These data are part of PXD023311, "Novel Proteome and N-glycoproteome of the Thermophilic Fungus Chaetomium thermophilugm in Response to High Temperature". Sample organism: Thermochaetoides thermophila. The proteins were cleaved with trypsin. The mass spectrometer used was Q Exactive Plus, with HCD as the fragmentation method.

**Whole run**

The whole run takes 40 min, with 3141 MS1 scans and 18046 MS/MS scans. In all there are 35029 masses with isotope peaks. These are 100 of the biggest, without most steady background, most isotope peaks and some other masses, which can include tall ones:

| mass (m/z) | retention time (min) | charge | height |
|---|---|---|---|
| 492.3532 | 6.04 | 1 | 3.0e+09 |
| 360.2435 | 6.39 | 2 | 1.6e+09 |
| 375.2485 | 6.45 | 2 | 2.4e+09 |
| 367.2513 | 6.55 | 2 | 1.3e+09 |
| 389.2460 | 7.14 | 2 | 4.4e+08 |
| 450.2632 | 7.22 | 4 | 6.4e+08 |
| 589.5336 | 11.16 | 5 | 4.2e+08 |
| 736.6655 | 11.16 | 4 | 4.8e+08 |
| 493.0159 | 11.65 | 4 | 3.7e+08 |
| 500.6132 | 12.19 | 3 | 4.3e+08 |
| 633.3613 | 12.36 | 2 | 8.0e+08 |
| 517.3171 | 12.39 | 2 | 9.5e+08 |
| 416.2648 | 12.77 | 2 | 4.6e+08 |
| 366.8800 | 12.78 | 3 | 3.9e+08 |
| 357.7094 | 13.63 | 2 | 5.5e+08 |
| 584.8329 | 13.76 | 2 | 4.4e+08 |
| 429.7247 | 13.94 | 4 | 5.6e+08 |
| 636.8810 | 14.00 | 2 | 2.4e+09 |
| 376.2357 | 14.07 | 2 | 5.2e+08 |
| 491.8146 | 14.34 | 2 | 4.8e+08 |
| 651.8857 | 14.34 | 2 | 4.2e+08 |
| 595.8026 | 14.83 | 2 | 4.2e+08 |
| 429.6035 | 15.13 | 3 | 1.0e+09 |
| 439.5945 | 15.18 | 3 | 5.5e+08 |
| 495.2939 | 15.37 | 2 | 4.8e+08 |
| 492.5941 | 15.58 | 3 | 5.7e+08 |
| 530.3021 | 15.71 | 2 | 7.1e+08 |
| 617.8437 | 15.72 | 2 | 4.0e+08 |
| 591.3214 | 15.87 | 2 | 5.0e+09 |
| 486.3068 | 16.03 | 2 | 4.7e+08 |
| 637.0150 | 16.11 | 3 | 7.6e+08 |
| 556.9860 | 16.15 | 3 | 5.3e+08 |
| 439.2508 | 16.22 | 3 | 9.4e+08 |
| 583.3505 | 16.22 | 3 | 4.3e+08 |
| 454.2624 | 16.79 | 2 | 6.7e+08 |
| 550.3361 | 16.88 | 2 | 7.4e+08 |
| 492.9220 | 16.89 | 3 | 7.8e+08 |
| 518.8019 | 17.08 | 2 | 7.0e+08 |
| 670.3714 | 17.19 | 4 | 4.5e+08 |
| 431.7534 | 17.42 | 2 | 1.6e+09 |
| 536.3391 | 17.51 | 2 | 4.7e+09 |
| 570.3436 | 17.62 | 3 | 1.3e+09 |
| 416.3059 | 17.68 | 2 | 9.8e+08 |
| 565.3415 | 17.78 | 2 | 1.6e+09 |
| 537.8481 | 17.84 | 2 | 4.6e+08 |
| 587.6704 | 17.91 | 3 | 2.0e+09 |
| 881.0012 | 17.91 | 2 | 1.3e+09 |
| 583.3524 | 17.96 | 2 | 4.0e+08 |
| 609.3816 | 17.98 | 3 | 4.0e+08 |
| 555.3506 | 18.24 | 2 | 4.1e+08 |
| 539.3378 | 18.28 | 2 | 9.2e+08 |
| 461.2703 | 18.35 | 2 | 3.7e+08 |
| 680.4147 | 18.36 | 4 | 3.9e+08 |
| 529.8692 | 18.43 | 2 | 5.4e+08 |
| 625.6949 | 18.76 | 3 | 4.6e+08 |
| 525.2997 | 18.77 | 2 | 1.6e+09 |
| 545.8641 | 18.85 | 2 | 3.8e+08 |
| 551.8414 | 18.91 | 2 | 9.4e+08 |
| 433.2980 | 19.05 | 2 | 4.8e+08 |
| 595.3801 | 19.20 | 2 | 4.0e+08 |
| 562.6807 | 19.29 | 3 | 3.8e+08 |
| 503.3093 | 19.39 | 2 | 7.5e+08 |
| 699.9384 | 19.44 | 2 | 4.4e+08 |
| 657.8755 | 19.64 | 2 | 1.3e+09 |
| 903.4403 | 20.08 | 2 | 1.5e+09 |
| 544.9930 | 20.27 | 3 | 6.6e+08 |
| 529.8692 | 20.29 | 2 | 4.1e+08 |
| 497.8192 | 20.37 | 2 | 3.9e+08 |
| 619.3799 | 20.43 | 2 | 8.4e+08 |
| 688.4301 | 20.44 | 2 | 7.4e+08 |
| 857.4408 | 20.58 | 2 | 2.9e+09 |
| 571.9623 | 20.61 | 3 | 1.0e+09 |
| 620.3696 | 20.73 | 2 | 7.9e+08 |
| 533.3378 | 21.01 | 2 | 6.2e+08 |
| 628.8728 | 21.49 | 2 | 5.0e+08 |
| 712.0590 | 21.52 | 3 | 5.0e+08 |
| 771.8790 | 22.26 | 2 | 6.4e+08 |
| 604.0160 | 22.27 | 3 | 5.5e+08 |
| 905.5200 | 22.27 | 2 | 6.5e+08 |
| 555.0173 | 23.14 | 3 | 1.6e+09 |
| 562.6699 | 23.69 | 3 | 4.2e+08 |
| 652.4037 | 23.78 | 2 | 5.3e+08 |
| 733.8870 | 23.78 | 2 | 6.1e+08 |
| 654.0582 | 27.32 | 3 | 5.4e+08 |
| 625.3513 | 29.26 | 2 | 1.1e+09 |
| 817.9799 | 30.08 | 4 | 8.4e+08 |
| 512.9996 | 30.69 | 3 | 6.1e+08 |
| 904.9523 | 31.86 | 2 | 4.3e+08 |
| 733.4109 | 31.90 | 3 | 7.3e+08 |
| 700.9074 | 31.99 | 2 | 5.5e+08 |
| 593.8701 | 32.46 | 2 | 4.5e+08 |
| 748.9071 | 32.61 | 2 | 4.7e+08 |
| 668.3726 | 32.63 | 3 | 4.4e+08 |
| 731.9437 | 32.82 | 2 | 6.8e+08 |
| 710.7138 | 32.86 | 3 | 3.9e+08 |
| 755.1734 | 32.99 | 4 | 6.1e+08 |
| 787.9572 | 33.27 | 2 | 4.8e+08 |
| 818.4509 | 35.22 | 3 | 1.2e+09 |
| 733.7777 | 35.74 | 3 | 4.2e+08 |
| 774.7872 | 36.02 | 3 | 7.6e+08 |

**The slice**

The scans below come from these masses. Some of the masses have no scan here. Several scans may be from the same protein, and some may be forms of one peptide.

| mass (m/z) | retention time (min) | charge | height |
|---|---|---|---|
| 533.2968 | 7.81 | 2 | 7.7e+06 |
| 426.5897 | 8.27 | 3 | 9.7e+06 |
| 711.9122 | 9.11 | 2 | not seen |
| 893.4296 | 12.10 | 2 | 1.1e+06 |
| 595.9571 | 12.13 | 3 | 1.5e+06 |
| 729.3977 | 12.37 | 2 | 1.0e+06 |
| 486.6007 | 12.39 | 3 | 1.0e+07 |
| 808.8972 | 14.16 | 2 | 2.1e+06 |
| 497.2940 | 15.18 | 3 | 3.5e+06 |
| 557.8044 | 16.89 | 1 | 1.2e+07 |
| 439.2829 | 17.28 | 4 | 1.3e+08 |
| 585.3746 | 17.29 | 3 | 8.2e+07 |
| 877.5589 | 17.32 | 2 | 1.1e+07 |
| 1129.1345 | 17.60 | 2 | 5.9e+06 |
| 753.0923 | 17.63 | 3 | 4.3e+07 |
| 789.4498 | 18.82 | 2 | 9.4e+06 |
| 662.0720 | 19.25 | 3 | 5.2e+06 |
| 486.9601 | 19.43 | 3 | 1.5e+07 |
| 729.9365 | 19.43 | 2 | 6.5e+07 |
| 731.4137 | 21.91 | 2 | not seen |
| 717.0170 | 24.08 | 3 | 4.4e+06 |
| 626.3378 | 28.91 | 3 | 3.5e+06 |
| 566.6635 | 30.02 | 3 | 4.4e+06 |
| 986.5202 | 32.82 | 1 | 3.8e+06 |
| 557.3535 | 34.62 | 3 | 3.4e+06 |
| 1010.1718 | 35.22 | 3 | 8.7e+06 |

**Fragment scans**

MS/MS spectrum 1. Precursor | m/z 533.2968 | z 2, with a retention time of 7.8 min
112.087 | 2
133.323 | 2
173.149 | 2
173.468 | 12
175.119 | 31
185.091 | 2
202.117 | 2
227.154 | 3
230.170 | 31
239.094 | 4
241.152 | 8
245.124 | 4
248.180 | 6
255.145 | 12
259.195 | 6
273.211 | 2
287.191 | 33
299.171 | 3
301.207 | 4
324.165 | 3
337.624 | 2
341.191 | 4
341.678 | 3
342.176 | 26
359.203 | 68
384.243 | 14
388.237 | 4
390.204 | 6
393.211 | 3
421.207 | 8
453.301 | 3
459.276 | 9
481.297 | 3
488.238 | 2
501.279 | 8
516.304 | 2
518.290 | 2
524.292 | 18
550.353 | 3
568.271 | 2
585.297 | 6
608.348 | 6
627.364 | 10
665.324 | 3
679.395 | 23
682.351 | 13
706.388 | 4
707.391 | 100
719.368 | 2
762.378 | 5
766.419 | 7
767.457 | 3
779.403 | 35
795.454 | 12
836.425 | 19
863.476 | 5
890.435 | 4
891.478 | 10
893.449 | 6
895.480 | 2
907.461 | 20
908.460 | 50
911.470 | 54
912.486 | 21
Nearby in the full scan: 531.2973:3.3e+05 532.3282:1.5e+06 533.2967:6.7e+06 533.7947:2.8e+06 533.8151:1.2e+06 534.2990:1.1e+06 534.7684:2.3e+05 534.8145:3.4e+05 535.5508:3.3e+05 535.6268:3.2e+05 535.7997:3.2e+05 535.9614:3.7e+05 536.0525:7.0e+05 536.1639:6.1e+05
Top hit: [+229.1629]-GPPPEPSR
Certainty: confident, 99%
Peak labels:
y1	175.119
y3	359.203
y5	585.297
y6	682.351
y6²⁺	341.678
y7	779.403
y7²⁺	390.204
b1	287.191
b2	384.243
b3	481.297
b5	707.391
b7	891.478
y2-NH3	245.124
y3-H2O	341.191
y3-NH3	342.176
y5-NH3	568.271
y6-NH3	665.324
y7-NH3	762.378
a1	259.195
a3	453.301
a5	679.395
a7	863.476
precursor-H2O²⁺	524.292
internal-PS	185.091
internal-PPPE	421.207
imm. R-NH3	112.087
intact tag	230.170
Probably mixed in: [+229.1629]-ASAPAPAPR, charge 2, m/z 533.81; its peaks: b2 388.237, b3 459.276, y6 608.348, b5 627.364, y8 766.419, b7 795.454

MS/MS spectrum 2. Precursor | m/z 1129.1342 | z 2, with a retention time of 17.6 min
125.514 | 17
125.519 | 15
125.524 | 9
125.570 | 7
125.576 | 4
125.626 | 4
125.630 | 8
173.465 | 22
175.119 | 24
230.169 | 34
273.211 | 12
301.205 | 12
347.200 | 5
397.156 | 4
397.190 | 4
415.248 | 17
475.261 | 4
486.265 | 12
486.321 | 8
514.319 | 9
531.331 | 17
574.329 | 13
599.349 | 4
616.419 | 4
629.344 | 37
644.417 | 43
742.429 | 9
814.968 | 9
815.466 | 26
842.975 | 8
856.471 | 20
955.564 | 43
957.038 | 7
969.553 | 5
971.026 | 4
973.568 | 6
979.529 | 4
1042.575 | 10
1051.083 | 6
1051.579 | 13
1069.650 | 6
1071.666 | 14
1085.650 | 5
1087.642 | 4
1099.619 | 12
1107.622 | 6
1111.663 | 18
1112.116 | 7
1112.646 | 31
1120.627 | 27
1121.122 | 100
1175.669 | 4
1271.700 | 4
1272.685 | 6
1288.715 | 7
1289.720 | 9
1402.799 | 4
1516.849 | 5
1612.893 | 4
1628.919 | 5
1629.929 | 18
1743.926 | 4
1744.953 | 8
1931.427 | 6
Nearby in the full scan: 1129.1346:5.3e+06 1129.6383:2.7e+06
Top hit: [+229.1629]-ANVDLNINK[+229.1629]NEVQATR
Certainty: confident, 99%
Peak labels:
y1	175.119
y3	347.200
y4	475.261
y5	574.329
y9	1288.715
y12	1628.919
y12²⁺	814.968
b1	301.205
b2	415.248
b3	514.319
b4	629.344
b5	742.429
b6	856.471
b7	969.553
y9-NH3	1271.700
a1	273.211
a3	486.321
precursor-NH3²⁺	1120.627
intact tag	230.169
y9 iso1	1289.720

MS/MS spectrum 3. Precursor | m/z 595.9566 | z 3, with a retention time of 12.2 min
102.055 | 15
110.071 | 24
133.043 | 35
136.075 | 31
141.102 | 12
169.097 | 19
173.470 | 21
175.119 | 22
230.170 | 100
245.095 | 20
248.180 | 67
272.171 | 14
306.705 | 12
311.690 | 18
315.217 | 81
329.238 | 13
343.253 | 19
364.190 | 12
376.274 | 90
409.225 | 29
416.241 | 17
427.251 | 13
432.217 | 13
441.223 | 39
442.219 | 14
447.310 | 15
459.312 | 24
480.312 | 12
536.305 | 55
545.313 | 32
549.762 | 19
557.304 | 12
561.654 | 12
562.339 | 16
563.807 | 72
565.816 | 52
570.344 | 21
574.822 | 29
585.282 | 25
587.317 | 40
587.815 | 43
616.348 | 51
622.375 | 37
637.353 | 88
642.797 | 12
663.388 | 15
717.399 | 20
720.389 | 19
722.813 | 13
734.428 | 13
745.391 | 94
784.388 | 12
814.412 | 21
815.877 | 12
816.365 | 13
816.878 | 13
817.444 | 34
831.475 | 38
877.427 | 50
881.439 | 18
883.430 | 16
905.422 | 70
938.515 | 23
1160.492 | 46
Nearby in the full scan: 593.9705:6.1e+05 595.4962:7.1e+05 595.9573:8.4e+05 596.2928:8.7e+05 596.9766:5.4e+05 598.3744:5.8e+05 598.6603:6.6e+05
Top hit: [+229.1629]-VSEAEC[+57.0215]PM[+15.9949]TC[+57.0215]K[+229.1629]
Certainty: confident, 99%
Peak labels:
y1	376.274
y2	536.305
y3	637.353
y4	784.388
y5	881.439
y5²⁺	441.223
b1	329.238
b3	545.313
b4	616.348
b5	745.391
b6	905.422
y4-CH4SO	720.389
y5-CH4SO	817.444
y5-CH4SO²⁺	409.225
y5-H2O²⁺	432.217
a5	717.399
a6	877.427
imm. E	102.055
imm. C(cam)	133.043
intact tag	230.170

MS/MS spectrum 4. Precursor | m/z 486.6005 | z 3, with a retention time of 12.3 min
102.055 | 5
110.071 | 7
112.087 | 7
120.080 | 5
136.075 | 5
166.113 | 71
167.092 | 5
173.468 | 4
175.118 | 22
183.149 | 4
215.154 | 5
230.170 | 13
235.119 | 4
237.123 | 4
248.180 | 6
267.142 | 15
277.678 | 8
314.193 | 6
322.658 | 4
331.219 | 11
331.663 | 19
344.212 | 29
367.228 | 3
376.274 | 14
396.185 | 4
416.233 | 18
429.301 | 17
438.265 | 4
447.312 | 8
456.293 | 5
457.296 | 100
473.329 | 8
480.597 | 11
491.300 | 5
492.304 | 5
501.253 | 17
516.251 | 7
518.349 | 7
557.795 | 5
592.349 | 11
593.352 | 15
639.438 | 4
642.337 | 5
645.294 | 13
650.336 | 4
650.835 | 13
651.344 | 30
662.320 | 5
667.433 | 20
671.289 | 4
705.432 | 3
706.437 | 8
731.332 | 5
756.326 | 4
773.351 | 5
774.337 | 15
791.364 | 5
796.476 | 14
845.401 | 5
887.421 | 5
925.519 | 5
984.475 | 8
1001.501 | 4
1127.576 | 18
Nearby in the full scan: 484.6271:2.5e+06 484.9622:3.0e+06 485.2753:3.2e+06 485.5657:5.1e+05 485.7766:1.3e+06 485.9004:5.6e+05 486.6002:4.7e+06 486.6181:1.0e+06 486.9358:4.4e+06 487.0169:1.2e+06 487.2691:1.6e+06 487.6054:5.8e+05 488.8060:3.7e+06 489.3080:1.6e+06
Top hit: [+229.1629]-NIPLEESDRR
Certainty: confident, 99%
Peak labels:
y1	175.118
y2	331.219
y2²⁺	166.113
y4²⁺	267.142
y5	662.320
y5²⁺	331.663
y6	791.364
y6²⁺	396.185
y8	1001.501
y8²⁺	501.253
y9²⁺	557.795
b1	344.212
b2	457.296
b4	667.433
b5	796.476
b6	925.519
b8	1127.576
b9²⁺	642.337
y2-NH3	314.193
y4-NH3	516.251
y5-NH3	645.294
y5-H2O²⁺	322.658
y6-H2O	773.351
y6-NH3	774.337
y7-NH3	887.421
y8-NH3	984.475
a2	429.301
a4	639.438
precursor-H2O³⁺	480.597
internal-PLEESD	671.289
imm. E	102.055
imm. R-NH3	112.087
intact tag	230.170

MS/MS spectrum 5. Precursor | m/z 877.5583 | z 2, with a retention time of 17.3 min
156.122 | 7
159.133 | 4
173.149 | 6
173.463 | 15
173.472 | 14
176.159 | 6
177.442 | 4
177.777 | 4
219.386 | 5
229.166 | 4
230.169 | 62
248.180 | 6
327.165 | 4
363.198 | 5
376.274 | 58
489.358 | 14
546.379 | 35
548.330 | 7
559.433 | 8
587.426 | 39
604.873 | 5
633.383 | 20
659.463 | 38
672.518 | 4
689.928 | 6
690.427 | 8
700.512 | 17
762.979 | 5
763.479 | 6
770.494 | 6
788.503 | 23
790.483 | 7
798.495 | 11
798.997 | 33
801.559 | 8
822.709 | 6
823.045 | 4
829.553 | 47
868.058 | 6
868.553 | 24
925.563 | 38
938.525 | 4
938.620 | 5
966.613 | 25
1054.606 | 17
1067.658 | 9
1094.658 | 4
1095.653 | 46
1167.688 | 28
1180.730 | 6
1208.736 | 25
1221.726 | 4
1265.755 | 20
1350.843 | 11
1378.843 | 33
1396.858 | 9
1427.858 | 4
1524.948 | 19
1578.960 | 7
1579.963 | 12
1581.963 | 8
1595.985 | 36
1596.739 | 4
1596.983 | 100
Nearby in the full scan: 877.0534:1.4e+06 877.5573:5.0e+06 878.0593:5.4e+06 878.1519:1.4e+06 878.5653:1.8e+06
Top hit: [+229.1629]-K[+229.1629]LEHELGIK[+229.1629]
Certainty: confident, 99%
Peak labels:
y1	376.274
y2	489.358
y3	546.379
y4	659.463
y5	788.503
y6	925.563
y7	1054.606
y8	1167.688
b1	587.426
b2	700.512
b3	829.553
b4	966.613
b5	1095.653
b5²⁺	548.330
b6	1208.736
b6²⁺	604.873
b7	1265.755
b7²⁺	633.383
b8	1378.843
b8²⁺	689.928
y5-H2O	770.494
a1	559.433
a2	672.518
a3	801.559
a4	938.620
a5	1067.658
a8	1350.843
precursor-H2O²⁺	868.553
intact tag	230.169
b8²⁺ iso1	690.427

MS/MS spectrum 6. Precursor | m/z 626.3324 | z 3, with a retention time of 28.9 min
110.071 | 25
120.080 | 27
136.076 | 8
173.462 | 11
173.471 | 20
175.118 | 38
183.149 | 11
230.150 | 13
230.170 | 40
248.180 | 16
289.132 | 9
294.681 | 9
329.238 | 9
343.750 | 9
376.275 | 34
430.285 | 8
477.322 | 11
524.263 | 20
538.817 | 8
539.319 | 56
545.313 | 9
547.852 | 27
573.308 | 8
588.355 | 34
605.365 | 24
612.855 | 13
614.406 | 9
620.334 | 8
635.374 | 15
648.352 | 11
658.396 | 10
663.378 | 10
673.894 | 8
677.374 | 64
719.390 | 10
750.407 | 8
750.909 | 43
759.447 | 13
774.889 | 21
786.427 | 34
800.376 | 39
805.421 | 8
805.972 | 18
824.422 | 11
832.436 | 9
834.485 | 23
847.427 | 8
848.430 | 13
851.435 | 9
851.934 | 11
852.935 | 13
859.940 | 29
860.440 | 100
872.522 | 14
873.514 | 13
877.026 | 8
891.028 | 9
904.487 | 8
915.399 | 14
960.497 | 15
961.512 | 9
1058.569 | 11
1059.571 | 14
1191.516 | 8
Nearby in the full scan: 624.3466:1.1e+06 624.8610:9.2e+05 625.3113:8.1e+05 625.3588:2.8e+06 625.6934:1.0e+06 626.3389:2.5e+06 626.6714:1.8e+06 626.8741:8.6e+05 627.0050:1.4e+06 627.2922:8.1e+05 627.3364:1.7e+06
Top hit: [+229.1629]-VK[+229.1629]FEDFEFAMR
Certainty: probable, 90%
Peak labels:
y1	175.118
y4	524.263
y6	800.376
y7	915.399
y9	1191.516
y10²⁺	774.889
b1	329.238
b2²⁺	343.750
b5²⁺	539.319
b6²⁺	612.855
b7²⁺	677.374
b8²⁺	750.909
b9²⁺	786.427
y2-NH3	289.132
precursor-H2O³⁺	620.334
imm. F	120.080
intact tag	230.170

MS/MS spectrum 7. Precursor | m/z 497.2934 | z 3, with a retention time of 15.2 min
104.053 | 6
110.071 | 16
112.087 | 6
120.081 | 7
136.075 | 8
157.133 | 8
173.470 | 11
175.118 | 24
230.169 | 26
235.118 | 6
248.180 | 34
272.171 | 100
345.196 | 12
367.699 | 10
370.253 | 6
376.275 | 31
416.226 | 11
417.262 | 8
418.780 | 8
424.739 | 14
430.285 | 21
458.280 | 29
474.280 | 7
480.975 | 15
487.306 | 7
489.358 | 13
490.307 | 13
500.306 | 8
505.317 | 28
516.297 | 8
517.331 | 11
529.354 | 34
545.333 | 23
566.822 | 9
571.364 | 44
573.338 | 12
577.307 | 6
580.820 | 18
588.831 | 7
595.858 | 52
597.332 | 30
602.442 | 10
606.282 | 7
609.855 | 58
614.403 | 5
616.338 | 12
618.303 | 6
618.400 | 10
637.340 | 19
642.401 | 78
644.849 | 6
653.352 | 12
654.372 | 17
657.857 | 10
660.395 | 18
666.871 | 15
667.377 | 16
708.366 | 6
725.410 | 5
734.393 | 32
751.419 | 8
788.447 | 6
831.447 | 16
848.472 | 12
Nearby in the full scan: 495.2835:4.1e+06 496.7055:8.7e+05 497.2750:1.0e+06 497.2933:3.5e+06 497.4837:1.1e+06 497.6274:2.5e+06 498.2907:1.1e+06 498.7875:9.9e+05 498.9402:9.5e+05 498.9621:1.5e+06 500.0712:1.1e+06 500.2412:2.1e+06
Top hit: [+229.1629]-DLLAPPPREPR
Certainty: confident, 99%
Peak labels:
y1	175.118
y2	272.171
y5	654.372
y6	751.419
y7	848.472
y7²⁺	424.739
y10²⁺	573.338
b1	345.196
b2	458.280
b3	571.364
b4	642.401
b8²⁺	545.333
b9²⁺	609.855
y5-NH3	637.340
y6-NH3	734.393
y6-NH3²⁺	367.699
y7-NH3	831.447
y7-NH3²⁺	416.226
a2	430.285
a4	614.403
internal-PPPRE	577.307
imm. R-NH3	112.087
intact tag	230.169

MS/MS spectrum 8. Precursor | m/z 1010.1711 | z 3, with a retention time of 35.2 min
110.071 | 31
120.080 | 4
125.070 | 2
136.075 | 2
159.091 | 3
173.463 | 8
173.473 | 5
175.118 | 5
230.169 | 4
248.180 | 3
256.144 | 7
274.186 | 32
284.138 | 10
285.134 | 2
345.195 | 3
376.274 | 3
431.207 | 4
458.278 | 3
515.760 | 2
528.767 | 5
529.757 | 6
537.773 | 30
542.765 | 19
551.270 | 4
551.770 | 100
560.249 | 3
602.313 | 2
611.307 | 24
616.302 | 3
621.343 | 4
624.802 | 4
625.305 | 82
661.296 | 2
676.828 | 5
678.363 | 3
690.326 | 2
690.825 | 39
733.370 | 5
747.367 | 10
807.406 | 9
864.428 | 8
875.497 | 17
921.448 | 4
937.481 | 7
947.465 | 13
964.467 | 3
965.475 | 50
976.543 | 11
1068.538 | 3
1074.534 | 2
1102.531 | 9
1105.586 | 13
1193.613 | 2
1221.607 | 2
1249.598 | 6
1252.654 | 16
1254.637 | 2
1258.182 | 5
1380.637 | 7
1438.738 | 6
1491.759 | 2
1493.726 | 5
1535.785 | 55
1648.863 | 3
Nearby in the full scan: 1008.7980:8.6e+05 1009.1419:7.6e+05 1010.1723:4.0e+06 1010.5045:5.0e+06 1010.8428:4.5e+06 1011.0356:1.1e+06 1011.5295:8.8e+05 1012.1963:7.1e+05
Top hit: [+229.1629]-DIYGEGTHFMIPWFETPIIYDVR
Certainty: confident, 99%
Peak labels:
y1	175.118
y2	274.186
y7	875.497
y8	976.543
y9	1105.586
y10	1252.654
y11	1438.738
y12	1535.785
y13	1648.863
b1	345.195
b2	458.278
b3	621.343
b4	678.363
b5	807.406
b6	864.428
b7	965.475
b8	1102.531
b8²⁺	551.770
b9	1249.598
b9²⁺	625.305
b10	1380.637
b10²⁺	690.825
b11	1493.726
b11²⁺	747.367
y17-NH3²⁺	1074.534
b7-H2O	947.465
b8-H2O²⁺	542.765
b9-H2O²⁺	616.302
a7	937.481
a9	1221.607
internal-PW-CO	256.144
internal-PW	284.138
internal-HF	285.134
internal-PWF	431.207
internal-PWFE	560.249
internal-PIIYD	602.313
internal-PWFET	661.296
imm. H	110.071
imm. F	120.080
imm. Y	136.075
imm. W	159.091
intact tag	230.169

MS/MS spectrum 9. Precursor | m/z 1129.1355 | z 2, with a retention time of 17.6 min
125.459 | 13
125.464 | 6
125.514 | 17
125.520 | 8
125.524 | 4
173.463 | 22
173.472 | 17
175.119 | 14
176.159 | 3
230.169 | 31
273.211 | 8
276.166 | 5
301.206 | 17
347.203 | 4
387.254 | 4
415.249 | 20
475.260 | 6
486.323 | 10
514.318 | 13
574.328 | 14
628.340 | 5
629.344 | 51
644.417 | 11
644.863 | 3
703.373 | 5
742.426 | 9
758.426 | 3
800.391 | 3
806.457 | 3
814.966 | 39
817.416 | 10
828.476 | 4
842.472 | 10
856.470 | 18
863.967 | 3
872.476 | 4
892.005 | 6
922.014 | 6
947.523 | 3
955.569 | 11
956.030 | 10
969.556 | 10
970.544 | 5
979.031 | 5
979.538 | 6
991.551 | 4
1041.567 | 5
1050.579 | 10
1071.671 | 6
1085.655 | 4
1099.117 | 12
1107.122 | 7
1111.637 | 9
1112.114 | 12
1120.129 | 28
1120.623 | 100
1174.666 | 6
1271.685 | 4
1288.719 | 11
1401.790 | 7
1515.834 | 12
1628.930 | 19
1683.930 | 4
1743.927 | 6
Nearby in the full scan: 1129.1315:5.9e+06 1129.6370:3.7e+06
The same precursor as scan 2 and at about the same time. Recurring here: scan 2's b7, y1, y3, y4, y5, y9, y12 and y12²⁺.
Top hit: [+229.1629]-ANVDLNINK[+229.1629]NEVQATR
Certainty: confident, 99%
Peak labels:
y1	175.119
y2	276.166
y3	347.203
y4	475.260
y5	574.328
y6	703.373
y7	817.416
y8	1174.666
y9	1288.719
y9²⁺	644.863
y10	1401.790
y11	1515.834
y11²⁺	758.426
y12	1628.930
y12²⁺	814.966
y13	1743.927
y13²⁺	872.476
y14²⁺	922.014
y15²⁺	979.031
b1	301.206
b2	415.249
b3	514.318
b4	629.344
b5	742.426
b6	856.470
b7	969.556
b11	1683.930
b11²⁺	842.472
b12²⁺	892.005
b13²⁺	956.030
b14²⁺	991.551
y7-NH3	800.391
y9-NH3	1271.685
y12-NH3²⁺	806.457
y13-NH3²⁺	863.967
b13-NH3²⁺	947.523
a1	273.211
a2	387.254
a3	486.323
a6	828.476
precursor-H2O²⁺	1120.129
precursor-NH3²⁺	1120.623
intact tag	230.169
y15²⁺ iso1	979.538

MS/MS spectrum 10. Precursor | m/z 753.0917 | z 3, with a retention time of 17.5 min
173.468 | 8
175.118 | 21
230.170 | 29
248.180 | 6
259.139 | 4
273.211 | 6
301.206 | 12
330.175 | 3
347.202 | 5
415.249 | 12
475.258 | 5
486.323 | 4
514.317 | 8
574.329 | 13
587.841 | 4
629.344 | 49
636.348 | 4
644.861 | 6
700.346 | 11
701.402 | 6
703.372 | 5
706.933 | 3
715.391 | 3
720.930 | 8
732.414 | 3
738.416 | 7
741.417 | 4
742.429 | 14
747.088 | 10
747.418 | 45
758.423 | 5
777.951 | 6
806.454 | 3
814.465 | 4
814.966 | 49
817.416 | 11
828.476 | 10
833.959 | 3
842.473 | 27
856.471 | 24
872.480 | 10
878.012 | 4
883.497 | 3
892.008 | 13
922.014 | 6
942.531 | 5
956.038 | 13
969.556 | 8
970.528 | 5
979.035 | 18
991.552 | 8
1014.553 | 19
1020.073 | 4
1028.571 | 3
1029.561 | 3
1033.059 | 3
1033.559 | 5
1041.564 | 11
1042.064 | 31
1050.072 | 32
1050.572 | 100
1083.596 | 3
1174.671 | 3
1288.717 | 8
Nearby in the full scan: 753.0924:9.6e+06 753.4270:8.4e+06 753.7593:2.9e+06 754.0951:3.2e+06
The same neutral mass as scan 2, in a different charge state and at about the same time. The peaks in common include scan 2's b6, b7, y1, y3, y4, y5, y9 and y12²⁺.
Top hit: [+229.1629]-ANVDLNINK[+229.1629]NEVQATR
Certainty: confident, 99%
Peak labels:
y1	175.118
y3	347.202
y4	475.258
y5	574.329
y6	703.372
y7	817.416
y8	1174.671
y8²⁺	587.841
y9	1288.717
y9²⁺	644.861
y10²⁺	701.402
y11²⁺	758.423
y12²⁺	814.966
y13²⁺	872.480
y14²⁺	922.014
y15²⁺	979.035
b1	301.206
b2	415.249
b3	514.317
b4	629.344
b5	742.429
b6	856.471
b7	969.556
b8	1083.596
b9²⁺	720.930
b10²⁺	777.951
b11²⁺	842.473
b12²⁺	892.008
b13²⁺	956.038
b14²⁺	991.552
y2-NH3	259.139
y3-NH3	330.175
y9-NH3²⁺	636.348
y12-NH3²⁺	806.454
y15-NH3²⁺	970.528
b11-NH3²⁺	833.959
b12-NH3²⁺	883.497
b15-NH3²⁺	1033.559
a1	273.211
a3	486.323
a6	828.476
precursor-H2O³⁺	747.088
precursor-NH3³⁺	747.418
internal-NK[+229.1629]NE	715.391
intact tag	230.170

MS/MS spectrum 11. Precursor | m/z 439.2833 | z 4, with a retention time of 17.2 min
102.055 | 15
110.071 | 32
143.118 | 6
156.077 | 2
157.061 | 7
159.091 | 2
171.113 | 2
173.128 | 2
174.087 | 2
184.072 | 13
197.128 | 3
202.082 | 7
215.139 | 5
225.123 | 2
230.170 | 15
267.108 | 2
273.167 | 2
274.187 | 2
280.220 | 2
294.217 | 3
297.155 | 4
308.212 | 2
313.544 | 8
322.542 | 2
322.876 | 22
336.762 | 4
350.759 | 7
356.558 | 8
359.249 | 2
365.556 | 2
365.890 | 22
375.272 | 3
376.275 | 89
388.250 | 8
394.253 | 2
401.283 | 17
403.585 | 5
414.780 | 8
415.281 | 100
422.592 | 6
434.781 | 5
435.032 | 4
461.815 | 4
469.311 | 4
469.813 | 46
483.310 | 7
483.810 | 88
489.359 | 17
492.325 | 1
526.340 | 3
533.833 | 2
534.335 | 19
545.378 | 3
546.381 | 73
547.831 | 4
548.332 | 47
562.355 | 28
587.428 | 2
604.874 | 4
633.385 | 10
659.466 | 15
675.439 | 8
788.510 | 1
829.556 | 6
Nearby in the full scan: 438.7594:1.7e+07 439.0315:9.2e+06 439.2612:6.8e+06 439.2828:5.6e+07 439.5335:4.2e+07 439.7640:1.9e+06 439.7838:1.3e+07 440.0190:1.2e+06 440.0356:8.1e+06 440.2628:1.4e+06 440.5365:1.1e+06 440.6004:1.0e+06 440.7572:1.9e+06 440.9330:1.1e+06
The same neutral mass as scan 5, at another charge and at about the same time. The peaks in common include scan 5's b5²⁺, b6²⁺, b7²⁺, y1, y2, y3, y4 and y5.
Top hit: [+229.1629]-K[+229.1629]LEHELGIK[+229.1629]
Certainty: confident, 99%
Peak labels:
y1	376.275
y2	489.359
y3	546.381
y4	659.466
y5	788.510
b1	587.428
b1²⁺	294.217
b2²⁺	350.759
b3	829.556
b3²⁺	415.281
b4²⁺	483.810
b4³⁺	322.876
b5²⁺	548.332
b5³⁺	365.890
b6²⁺	604.874
b6³⁺	403.585
b7²⁺	633.385
b7³⁺	422.592
y1-NH3	359.249
precursor-H2O⁴⁺	434.781
precursor-NH3⁴⁺	435.032
internal-LG-CO	143.118
internal-LG	171.113
internal-EH	267.108
imm. E	102.055
imm. H	110.071
intact tag	230.170

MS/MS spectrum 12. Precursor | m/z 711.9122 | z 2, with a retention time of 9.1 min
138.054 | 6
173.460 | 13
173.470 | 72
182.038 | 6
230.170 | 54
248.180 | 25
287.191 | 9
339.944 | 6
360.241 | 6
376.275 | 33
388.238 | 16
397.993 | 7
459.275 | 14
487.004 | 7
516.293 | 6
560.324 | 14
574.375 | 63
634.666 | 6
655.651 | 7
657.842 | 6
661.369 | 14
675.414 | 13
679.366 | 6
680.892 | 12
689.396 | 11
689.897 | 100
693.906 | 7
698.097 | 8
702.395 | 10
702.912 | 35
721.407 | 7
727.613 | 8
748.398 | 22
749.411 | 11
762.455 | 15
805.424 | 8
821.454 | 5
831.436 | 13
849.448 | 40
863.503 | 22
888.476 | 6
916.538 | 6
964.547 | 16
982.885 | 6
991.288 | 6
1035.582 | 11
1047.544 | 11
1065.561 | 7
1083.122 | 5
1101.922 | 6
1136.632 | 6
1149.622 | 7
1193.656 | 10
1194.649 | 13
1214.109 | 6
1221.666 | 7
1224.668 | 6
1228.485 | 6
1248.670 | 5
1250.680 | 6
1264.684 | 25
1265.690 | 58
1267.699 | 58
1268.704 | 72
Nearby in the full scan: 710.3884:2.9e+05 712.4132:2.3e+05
Top hit: [+229.1629]-GTATTSTPTK[+229.1629]
Certainty: confident, 99%
Peak labels:
y1	376.275
y3	574.375
y5	762.455
y6	863.503
y7	964.547
y8	1035.582
y9	1136.632
b1	287.191
b2	388.238
b3	459.275
b4	560.324
b5	661.369
b6	748.398
b7	849.448
b9	1047.544
b7-H2O	831.436
a2	360.241
a7	821.454
precursor-H2O²⁺	702.912
intact tag	230.170

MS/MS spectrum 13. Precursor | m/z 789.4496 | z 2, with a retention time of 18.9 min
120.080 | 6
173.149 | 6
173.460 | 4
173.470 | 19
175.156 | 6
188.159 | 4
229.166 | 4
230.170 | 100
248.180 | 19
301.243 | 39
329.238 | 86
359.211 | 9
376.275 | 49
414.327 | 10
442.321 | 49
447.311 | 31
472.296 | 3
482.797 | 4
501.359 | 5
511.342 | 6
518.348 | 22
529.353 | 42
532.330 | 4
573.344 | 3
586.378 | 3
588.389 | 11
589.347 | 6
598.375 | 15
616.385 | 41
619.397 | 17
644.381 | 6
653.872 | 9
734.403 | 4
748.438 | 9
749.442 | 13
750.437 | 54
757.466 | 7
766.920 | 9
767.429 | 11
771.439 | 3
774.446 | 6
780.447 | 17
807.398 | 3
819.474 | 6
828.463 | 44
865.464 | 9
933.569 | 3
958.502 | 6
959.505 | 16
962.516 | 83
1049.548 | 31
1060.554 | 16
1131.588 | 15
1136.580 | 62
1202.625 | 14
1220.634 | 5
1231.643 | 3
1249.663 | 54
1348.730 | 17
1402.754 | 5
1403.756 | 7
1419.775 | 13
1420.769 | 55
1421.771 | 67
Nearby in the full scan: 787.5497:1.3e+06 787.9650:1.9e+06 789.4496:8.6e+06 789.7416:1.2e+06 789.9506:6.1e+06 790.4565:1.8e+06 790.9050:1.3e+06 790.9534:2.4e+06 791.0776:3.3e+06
Top hit: [+229.1629]-VISSPDMTAAK[+229.1629]
Certainty: confident, 99%
Peak labels:
y1	376.275
y2	447.311
y3	518.348
y4	619.397
y5	750.437
y6	865.464
y7	962.516
y8	1049.548
y9	1136.580
y10	1249.663
b1	329.238
b2	442.321
b3	529.353
b4	616.385
b6	828.463
b7	959.505
b8	1060.554
b9	1131.588
b10	1202.625
y10-H2O	1231.643
b3-H2O	511.342
b4-H2O	598.375
a1	301.243
a2	414.327
a3	501.359
a4	588.389
precursor-H2O²⁺	780.447
intact tag	230.170

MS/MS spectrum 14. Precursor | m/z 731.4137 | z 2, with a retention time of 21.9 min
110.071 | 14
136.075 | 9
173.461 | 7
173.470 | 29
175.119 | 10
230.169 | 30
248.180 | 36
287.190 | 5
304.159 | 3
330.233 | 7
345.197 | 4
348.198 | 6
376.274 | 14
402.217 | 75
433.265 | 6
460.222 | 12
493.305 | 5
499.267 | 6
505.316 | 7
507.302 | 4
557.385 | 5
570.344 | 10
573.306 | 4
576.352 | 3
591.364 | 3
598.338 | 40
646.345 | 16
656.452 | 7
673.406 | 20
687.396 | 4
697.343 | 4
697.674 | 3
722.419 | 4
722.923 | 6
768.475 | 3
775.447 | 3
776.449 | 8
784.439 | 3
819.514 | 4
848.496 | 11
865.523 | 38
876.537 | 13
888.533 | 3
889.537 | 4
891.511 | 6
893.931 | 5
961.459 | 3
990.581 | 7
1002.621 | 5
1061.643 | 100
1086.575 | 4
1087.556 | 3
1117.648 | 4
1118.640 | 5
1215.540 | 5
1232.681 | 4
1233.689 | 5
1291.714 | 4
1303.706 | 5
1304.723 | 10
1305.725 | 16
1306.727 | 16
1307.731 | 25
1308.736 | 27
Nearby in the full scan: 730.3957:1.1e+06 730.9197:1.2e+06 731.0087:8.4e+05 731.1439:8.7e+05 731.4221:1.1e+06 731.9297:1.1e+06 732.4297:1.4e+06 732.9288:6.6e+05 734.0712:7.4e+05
Top hit: [+229.1629]-DDILDRQ[+0.9840]K[+229.1629]
Certainty: likely, 65%
Peak labels:
y1	376.274
y2	505.316
y4	776.449
y5	889.537
y6	1002.621
y7	1117.648
b1	345.197
b2	460.222
b3	573.306
b7	1086.575
y6-NH3²⁺	493.305
precursor-H2O²⁺	722.419
intact tag	230.169
precursor-H2O²⁺ iso1	722.923

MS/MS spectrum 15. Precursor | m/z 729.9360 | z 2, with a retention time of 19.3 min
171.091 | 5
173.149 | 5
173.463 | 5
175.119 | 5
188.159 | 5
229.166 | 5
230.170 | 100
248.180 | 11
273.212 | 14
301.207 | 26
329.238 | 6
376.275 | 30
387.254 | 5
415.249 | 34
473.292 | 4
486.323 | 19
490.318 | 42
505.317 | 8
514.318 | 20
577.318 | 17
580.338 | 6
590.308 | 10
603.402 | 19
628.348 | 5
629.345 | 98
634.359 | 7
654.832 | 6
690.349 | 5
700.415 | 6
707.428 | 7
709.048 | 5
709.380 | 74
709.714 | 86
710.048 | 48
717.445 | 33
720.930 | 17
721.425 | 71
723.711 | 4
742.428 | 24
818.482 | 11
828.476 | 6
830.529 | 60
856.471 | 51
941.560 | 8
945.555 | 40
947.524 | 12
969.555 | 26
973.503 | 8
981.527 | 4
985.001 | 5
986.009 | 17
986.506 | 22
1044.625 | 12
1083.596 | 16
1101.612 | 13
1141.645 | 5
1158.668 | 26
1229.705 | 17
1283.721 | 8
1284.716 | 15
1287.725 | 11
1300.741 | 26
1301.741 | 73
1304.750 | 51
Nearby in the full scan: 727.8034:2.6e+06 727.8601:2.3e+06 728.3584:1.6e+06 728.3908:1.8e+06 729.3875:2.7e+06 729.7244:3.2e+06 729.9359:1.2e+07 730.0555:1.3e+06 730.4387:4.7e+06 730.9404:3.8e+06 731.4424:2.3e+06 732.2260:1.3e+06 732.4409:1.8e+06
Against scan 10, this peptide measures about 798.40 Da lighter. Shared peaks include scan 10's b1, b2, b3, b4, b5, b6, b7 and b8. Shifted by that mass: that scan's y8 to 376.275 (y1 here), y9 to 490.318 (y2 here).
Top hit: [+229.1629]-ANVDLNINK[+229.1629]
Certainty: confident, 99%
Peak labels:
y1	376.275
y2	490.318
y3	603.402
y4	717.445
y5	830.529
y6	945.555
y7	1044.625
y8	1158.668
b1	301.207
b2	415.249
b3	514.318
b4	629.345
b5	742.428
b6	856.471
b7	969.555
b8	1083.596
y2-NH3	473.292
y4-NH3	700.415
y8-NH3	1141.645
a1	273.212
a2	387.254
a3	486.323
a6	828.476
a7	941.560
precursor-H2O²⁺	720.930
precursor-NH3²⁺	721.425
intact tag	230.170

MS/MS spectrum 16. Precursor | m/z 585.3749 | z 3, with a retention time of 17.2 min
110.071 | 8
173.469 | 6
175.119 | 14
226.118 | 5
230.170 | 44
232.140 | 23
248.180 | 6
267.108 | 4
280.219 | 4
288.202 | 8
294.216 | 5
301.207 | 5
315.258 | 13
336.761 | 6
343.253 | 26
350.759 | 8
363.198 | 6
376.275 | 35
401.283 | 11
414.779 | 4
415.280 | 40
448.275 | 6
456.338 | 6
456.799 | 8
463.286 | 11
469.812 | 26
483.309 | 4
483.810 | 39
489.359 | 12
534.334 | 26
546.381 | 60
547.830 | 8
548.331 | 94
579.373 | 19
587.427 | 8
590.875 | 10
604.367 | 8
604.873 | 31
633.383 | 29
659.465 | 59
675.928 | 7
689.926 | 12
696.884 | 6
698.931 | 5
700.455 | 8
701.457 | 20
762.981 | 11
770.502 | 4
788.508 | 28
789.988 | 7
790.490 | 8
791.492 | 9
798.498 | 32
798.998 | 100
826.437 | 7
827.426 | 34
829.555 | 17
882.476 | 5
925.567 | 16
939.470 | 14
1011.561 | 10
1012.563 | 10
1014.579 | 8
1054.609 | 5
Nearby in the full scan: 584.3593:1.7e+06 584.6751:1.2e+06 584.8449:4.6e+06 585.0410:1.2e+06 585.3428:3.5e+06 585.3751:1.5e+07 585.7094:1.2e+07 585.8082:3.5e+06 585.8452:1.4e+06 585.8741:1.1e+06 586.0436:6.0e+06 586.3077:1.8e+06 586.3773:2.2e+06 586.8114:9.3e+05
Same neutral mass as scan 5, in a different charge state and at about the same time. The peaks in common include that scan's b8²⁺, y1, y2, y3, y4, y5, y6 and y7.
Top hit: [+229.1629]-K[+229.1629]LEHELGIK[+229.1629]
Certainty: confident, 99%
Peak labels:
y1	376.275
y2	489.359
y3	546.381
y4	659.465
y5	788.508
y6	925.567
y6²⁺	463.286
y7	1054.609
b1	587.427
b1²⁺	294.216
b2²⁺	350.759
b3	829.555
b3²⁺	415.280
b4²⁺	483.810
b5²⁺	548.331
b6²⁺	604.873
b7²⁺	633.383
b8²⁺	689.926
y5-H2O	770.502
precursor-H2O³⁺	579.373
internal-EH	267.108
imm. H	110.071
intact tag	230.170

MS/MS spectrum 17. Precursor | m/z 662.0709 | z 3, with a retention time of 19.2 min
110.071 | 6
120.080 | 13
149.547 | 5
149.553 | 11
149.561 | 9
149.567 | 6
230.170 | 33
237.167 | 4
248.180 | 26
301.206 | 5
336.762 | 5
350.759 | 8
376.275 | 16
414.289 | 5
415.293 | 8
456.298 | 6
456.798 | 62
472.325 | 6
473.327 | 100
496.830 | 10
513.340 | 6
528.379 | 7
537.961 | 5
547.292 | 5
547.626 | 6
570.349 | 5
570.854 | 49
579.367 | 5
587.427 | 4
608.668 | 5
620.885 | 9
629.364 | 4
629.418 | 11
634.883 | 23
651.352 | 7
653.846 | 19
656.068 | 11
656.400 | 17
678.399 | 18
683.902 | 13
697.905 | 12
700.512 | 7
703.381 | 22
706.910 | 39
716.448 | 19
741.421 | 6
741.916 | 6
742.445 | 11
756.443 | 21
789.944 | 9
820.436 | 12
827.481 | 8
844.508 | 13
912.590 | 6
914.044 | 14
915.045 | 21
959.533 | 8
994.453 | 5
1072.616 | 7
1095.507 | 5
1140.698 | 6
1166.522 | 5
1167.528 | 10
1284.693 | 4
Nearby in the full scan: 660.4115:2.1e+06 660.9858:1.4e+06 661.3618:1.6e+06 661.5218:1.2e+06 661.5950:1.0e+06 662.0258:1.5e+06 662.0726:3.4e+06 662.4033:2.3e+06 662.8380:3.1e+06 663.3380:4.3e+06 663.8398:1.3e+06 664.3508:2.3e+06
Top hit: [+229.1629]-K[+229.1629]LPDIDQSGVPK[+229.1629]
Certainty: confident, 99%
Peak labels:
y1	376.275
y2	473.327
y2²⁺	237.167
y4	629.418
y5	716.448
y6	844.508
y7	959.533
y8	1072.616
y10	1284.693
b1	587.427
b2	700.512
b2²⁺	350.759
b4	912.590
b4²⁺	456.798
b5²⁺	513.340
b6	1140.698
b6²⁺	570.854
b7²⁺	634.883
b8²⁺	678.399
b9²⁺	706.910
b10²⁺	756.443
y2-NH3	456.298
y6-NH3	827.481
b9-H2O²⁺	697.905
precursor-H2O³⁺	656.068
precursor-NH3³⁺	656.400
intact tag	230.170

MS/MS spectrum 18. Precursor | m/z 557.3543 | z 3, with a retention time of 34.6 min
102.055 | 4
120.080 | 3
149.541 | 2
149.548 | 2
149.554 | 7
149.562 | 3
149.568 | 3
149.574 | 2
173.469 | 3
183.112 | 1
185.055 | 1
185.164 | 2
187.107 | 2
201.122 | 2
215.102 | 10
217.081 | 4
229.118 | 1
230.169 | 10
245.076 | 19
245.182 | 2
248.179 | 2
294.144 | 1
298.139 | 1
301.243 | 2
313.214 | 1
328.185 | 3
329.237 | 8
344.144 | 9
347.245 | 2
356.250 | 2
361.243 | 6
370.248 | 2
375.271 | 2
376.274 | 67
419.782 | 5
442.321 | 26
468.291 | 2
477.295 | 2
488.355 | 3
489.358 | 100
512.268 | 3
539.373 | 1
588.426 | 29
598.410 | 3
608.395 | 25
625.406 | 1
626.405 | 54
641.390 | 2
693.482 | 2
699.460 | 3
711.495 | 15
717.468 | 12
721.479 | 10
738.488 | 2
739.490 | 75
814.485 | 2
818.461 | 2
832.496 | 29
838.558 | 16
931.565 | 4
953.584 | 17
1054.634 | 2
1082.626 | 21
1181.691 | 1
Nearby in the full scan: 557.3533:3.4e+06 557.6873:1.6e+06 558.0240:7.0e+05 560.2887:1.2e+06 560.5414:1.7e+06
Top hit: [+229.1629]-VLPSIVN[+0.9840]EVLK[+229.1629]
Certainty: confident, 99%
Peak labels:
y1	376.274
y2	489.358
y2²⁺	245.182
y3	588.426
y4	717.468
y5	832.496
y6	931.565
b1	329.237
b2	442.321
b3	539.373
b4	626.405
b5	739.490
b6	838.558
b7	953.584
b8	1082.626
b9	1181.691
y4-H2O	699.460
y5-H2O	814.485
b4-H2O	608.395
b5-H2O	721.479
a1	301.243
a4	598.410
a5	711.495
a8	1054.634
internal-SI-H2O	183.112
internal-VN[+0.9840]-CO	187.107
internal-SI	201.122
internal-VN[+0.9840]	215.102
internal-N[+0.9840]E-CO	217.081
internal-EV	229.118
internal-N[+0.9840]E	245.076
internal-IVN[+0.9840]	328.185
internal-VN[+0.9840]E	344.144
internal-PSIVN[+0.9840]	512.268
imm. E	102.055
intact tag	230.169

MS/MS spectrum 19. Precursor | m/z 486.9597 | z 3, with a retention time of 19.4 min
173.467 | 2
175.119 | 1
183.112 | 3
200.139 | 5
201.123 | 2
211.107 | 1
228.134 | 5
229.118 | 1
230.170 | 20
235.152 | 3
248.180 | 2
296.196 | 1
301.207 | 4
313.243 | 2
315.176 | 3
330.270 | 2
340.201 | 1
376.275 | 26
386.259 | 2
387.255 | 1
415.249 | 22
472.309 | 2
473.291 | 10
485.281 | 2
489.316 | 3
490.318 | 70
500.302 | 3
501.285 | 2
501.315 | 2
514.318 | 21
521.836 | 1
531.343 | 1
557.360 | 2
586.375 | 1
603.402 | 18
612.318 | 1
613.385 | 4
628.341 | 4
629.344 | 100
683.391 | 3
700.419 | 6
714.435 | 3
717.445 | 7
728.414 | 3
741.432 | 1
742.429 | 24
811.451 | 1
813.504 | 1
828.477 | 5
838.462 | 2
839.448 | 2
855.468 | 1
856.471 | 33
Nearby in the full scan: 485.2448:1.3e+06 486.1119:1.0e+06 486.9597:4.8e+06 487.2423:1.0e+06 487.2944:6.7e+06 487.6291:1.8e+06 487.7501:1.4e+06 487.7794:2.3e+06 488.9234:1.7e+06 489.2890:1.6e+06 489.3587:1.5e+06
Same neutral mass as scan 15, in a different charge state and at about the same time. The peaks in common include scan 15's b3, b4, b5, b6, y1, y2, y3 and y4.
Top hit: [+229.1629]-ANVDLNINK[+229.1629]
Certainty: confident, 99%
Peak labels:
y1	376.275
y2	490.318
y3	603.402
y4	717.445
b1	301.207
b2	415.249
b3	514.318
b4	629.344
b5	742.429
b6	856.471
y2-H2O	472.309
y3-NH3	586.375
y4-NH3	700.419
y5-NH3	813.504
b4-NH3	612.318
b6-H2O	838.462
b6-NH3	839.448
a2	387.255
a5	714.435
a6	828.477
internal-LN-CO	200.139
internal-DL-CO	201.123
internal-LN	228.134
internal-DL	229.118
intact tag	230.170

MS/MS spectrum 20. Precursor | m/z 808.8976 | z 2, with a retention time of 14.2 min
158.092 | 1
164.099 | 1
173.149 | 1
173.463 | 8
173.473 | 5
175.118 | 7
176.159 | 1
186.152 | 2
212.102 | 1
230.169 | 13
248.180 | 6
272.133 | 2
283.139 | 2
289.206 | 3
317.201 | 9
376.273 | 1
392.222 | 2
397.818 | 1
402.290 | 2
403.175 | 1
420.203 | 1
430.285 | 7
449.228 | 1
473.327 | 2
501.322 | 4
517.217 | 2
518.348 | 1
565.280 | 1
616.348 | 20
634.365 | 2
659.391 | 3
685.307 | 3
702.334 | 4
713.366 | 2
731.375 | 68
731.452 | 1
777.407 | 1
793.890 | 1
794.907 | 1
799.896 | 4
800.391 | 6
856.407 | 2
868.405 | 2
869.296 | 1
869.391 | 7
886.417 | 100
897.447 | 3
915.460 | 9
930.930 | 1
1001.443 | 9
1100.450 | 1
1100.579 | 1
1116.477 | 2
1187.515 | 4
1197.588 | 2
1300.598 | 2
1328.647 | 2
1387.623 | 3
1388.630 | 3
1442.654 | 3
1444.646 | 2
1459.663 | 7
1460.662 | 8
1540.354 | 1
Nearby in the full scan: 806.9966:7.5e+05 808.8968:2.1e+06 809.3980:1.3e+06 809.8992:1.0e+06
Top hit: [+229.1629]-SLADDPSPANMNR
Certainty: confident, 99%
Peak labels:
y1	175.118
y3	420.203
y6	702.334
y8	886.417
y9	1001.443
y10	1116.477
y11	1187.515
y12	1300.598
b1	317.201
b2	430.285
b3	501.322
b4	616.348
b5	731.375
b7	915.460
b10	1197.588
y1-NH3	158.092
y2-NH3	272.133
y3-NH3	403.175
y4-NH3	517.217
y6-NH3	685.307
y8-H2O	868.405
y8-NH3	869.391
b5-H2O	713.366
b7-H2O	897.447
a1	289.206
a2	402.290
a3	473.327
precursor-H2O²⁺	799.896
internal-PAN	283.139
intact tag	230.169
precursor-H2O²⁺ iso1	800.391

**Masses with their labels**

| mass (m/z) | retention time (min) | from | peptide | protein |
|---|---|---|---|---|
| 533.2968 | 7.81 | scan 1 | [+229.1629]-GPPPEPSR | THO complex subunit 2 (G0S891) |
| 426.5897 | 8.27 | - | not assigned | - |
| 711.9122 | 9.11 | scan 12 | [+229.1629]-GTATTSTPTK[+229.1629] | THO complex subunit 2 (G0S891) |
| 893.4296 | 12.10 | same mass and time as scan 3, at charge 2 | [+229.1629]-VSEAEC[+57.0215]PM[+15.9949]TC[+57.0215]K[+229.1629] | WSC domain-containing protein (G0S8T1) |
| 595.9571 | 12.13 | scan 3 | [+229.1629]-VSEAEC[+57.0215]PM[+15.9949]TC[+57.0215]K[+229.1629] | WSC domain-containing protein (G0S8T1) |
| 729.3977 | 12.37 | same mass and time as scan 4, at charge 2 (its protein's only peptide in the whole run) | [+229.1629]-NIPLEESDRR | Glutamate--tRNA ligase, mitochondrial (G0S6V2) (rests on one peptide) |
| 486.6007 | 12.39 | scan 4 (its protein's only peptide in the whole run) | [+229.1629]-NIPLEESDRR | Glutamate--tRNA ligase, mitochondrial (G0S6V2) (rests on one peptide) |
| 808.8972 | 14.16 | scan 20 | [+229.1629]-SLADDPSPANMNR | THO complex subunit 2 (G0S891) |
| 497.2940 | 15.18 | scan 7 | [+229.1629]-DLLAPPPREPR | THO complex subunit 2 (G0S891) |
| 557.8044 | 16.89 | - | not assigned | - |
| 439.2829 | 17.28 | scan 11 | [+229.1629]-K[+229.1629]LEHELGIK[+229.1629] | isopentenyl-diphosphate Delta-isomerase (G0S5S2) |
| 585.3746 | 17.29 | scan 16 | [+229.1629]-K[+229.1629]LEHELGIK[+229.1629] | isopentenyl-diphosphate Delta-isomerase (G0S5S2) |
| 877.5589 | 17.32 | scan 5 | [+229.1629]-K[+229.1629]LEHELGIK[+229.1629] | isopentenyl-diphosphate Delta-isomerase (G0S5S2) |
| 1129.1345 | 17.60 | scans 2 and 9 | [+229.1629]-ANVDLNINK[+229.1629]NEVQATR | isopentenyl-diphosphate Delta-isomerase (G0S5S2) |
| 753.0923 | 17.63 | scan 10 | [+229.1629]-ANVDLNINK[+229.1629]NEVQATR | isopentenyl-diphosphate Delta-isomerase (G0S5S2) |
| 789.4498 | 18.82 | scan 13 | [+229.1629]-VISSPDMTAAK[+229.1629] | WSC domain-containing protein (G0S8T1) |
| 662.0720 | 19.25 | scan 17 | [+229.1629]-K[+229.1629]LPDIDQSGVPK[+229.1629] | THO complex subunit 2 (G0S891) |
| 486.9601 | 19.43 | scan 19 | [+229.1629]-ANVDLNINK[+229.1629] | isopentenyl-diphosphate Delta-isomerase (G0S5S2) |
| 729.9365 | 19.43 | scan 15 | [+229.1629]-ANVDLNINK[+229.1629] | isopentenyl-diphosphate Delta-isomerase (G0S5S2) |
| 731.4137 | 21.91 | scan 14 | [+229.1629]-DDILDRQ[+0.9840]K[+229.1629] (uncertain) | THO complex subunit 2 (G0S891), if the peptide is right |
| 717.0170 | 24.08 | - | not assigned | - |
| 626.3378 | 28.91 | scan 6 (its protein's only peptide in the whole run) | [+229.1629]-VK[+229.1629]FEDFEFAMR | Transcription initiation factor TFIID subunit 13 (G0RYI3) (rests on one peptide) |
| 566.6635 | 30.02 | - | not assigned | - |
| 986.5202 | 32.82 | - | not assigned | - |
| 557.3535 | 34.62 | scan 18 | [+229.1629]-VLPSIVN[+0.9840]EVLK[+229.1629] | Prohibitin (G0SCJ5) |
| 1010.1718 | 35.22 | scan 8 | [+229.1629]-DIYGEGTHFMIPWFETPIIYDVR | Prohibitin (G0SCJ5) |

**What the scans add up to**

- Scans 1, 7, 12, 17 and 20: 5 peptides of THO complex subunit 2 (CTHT_0037990, G0S891, Chaetomium thermophilum). These scans cover residues 679-690, 772-784, 1135-1144, 1762-1769 and 2524-2534 of its 2651 residues. Scan 14 may belong here too.
- Scans 2, 5, 9, 10, 11, 15, 16 and 19: 3 peptides of isopentenyl-diphosphate Delta-isomerase (CTHT_0033420, G0S5S2, Chaetomium thermophilum). These scans cover residues 139-147 and 185-200 of its 253 residues.
- Scans 3 and 13: 2 peptides of WSC domain-containing protein (CTHT_0040230, G0S8T1, Chaetomium thermophilum). These scans cover residues 56-66 and 200-210 of its 534 residues.
- Scans 8 and 18: 2 peptides of Prohibitin (CTHT_0057460, G0SCJ5, Chaetomium thermophilum). These scans cover residues 80-102 and 150-160 of its 308 residues.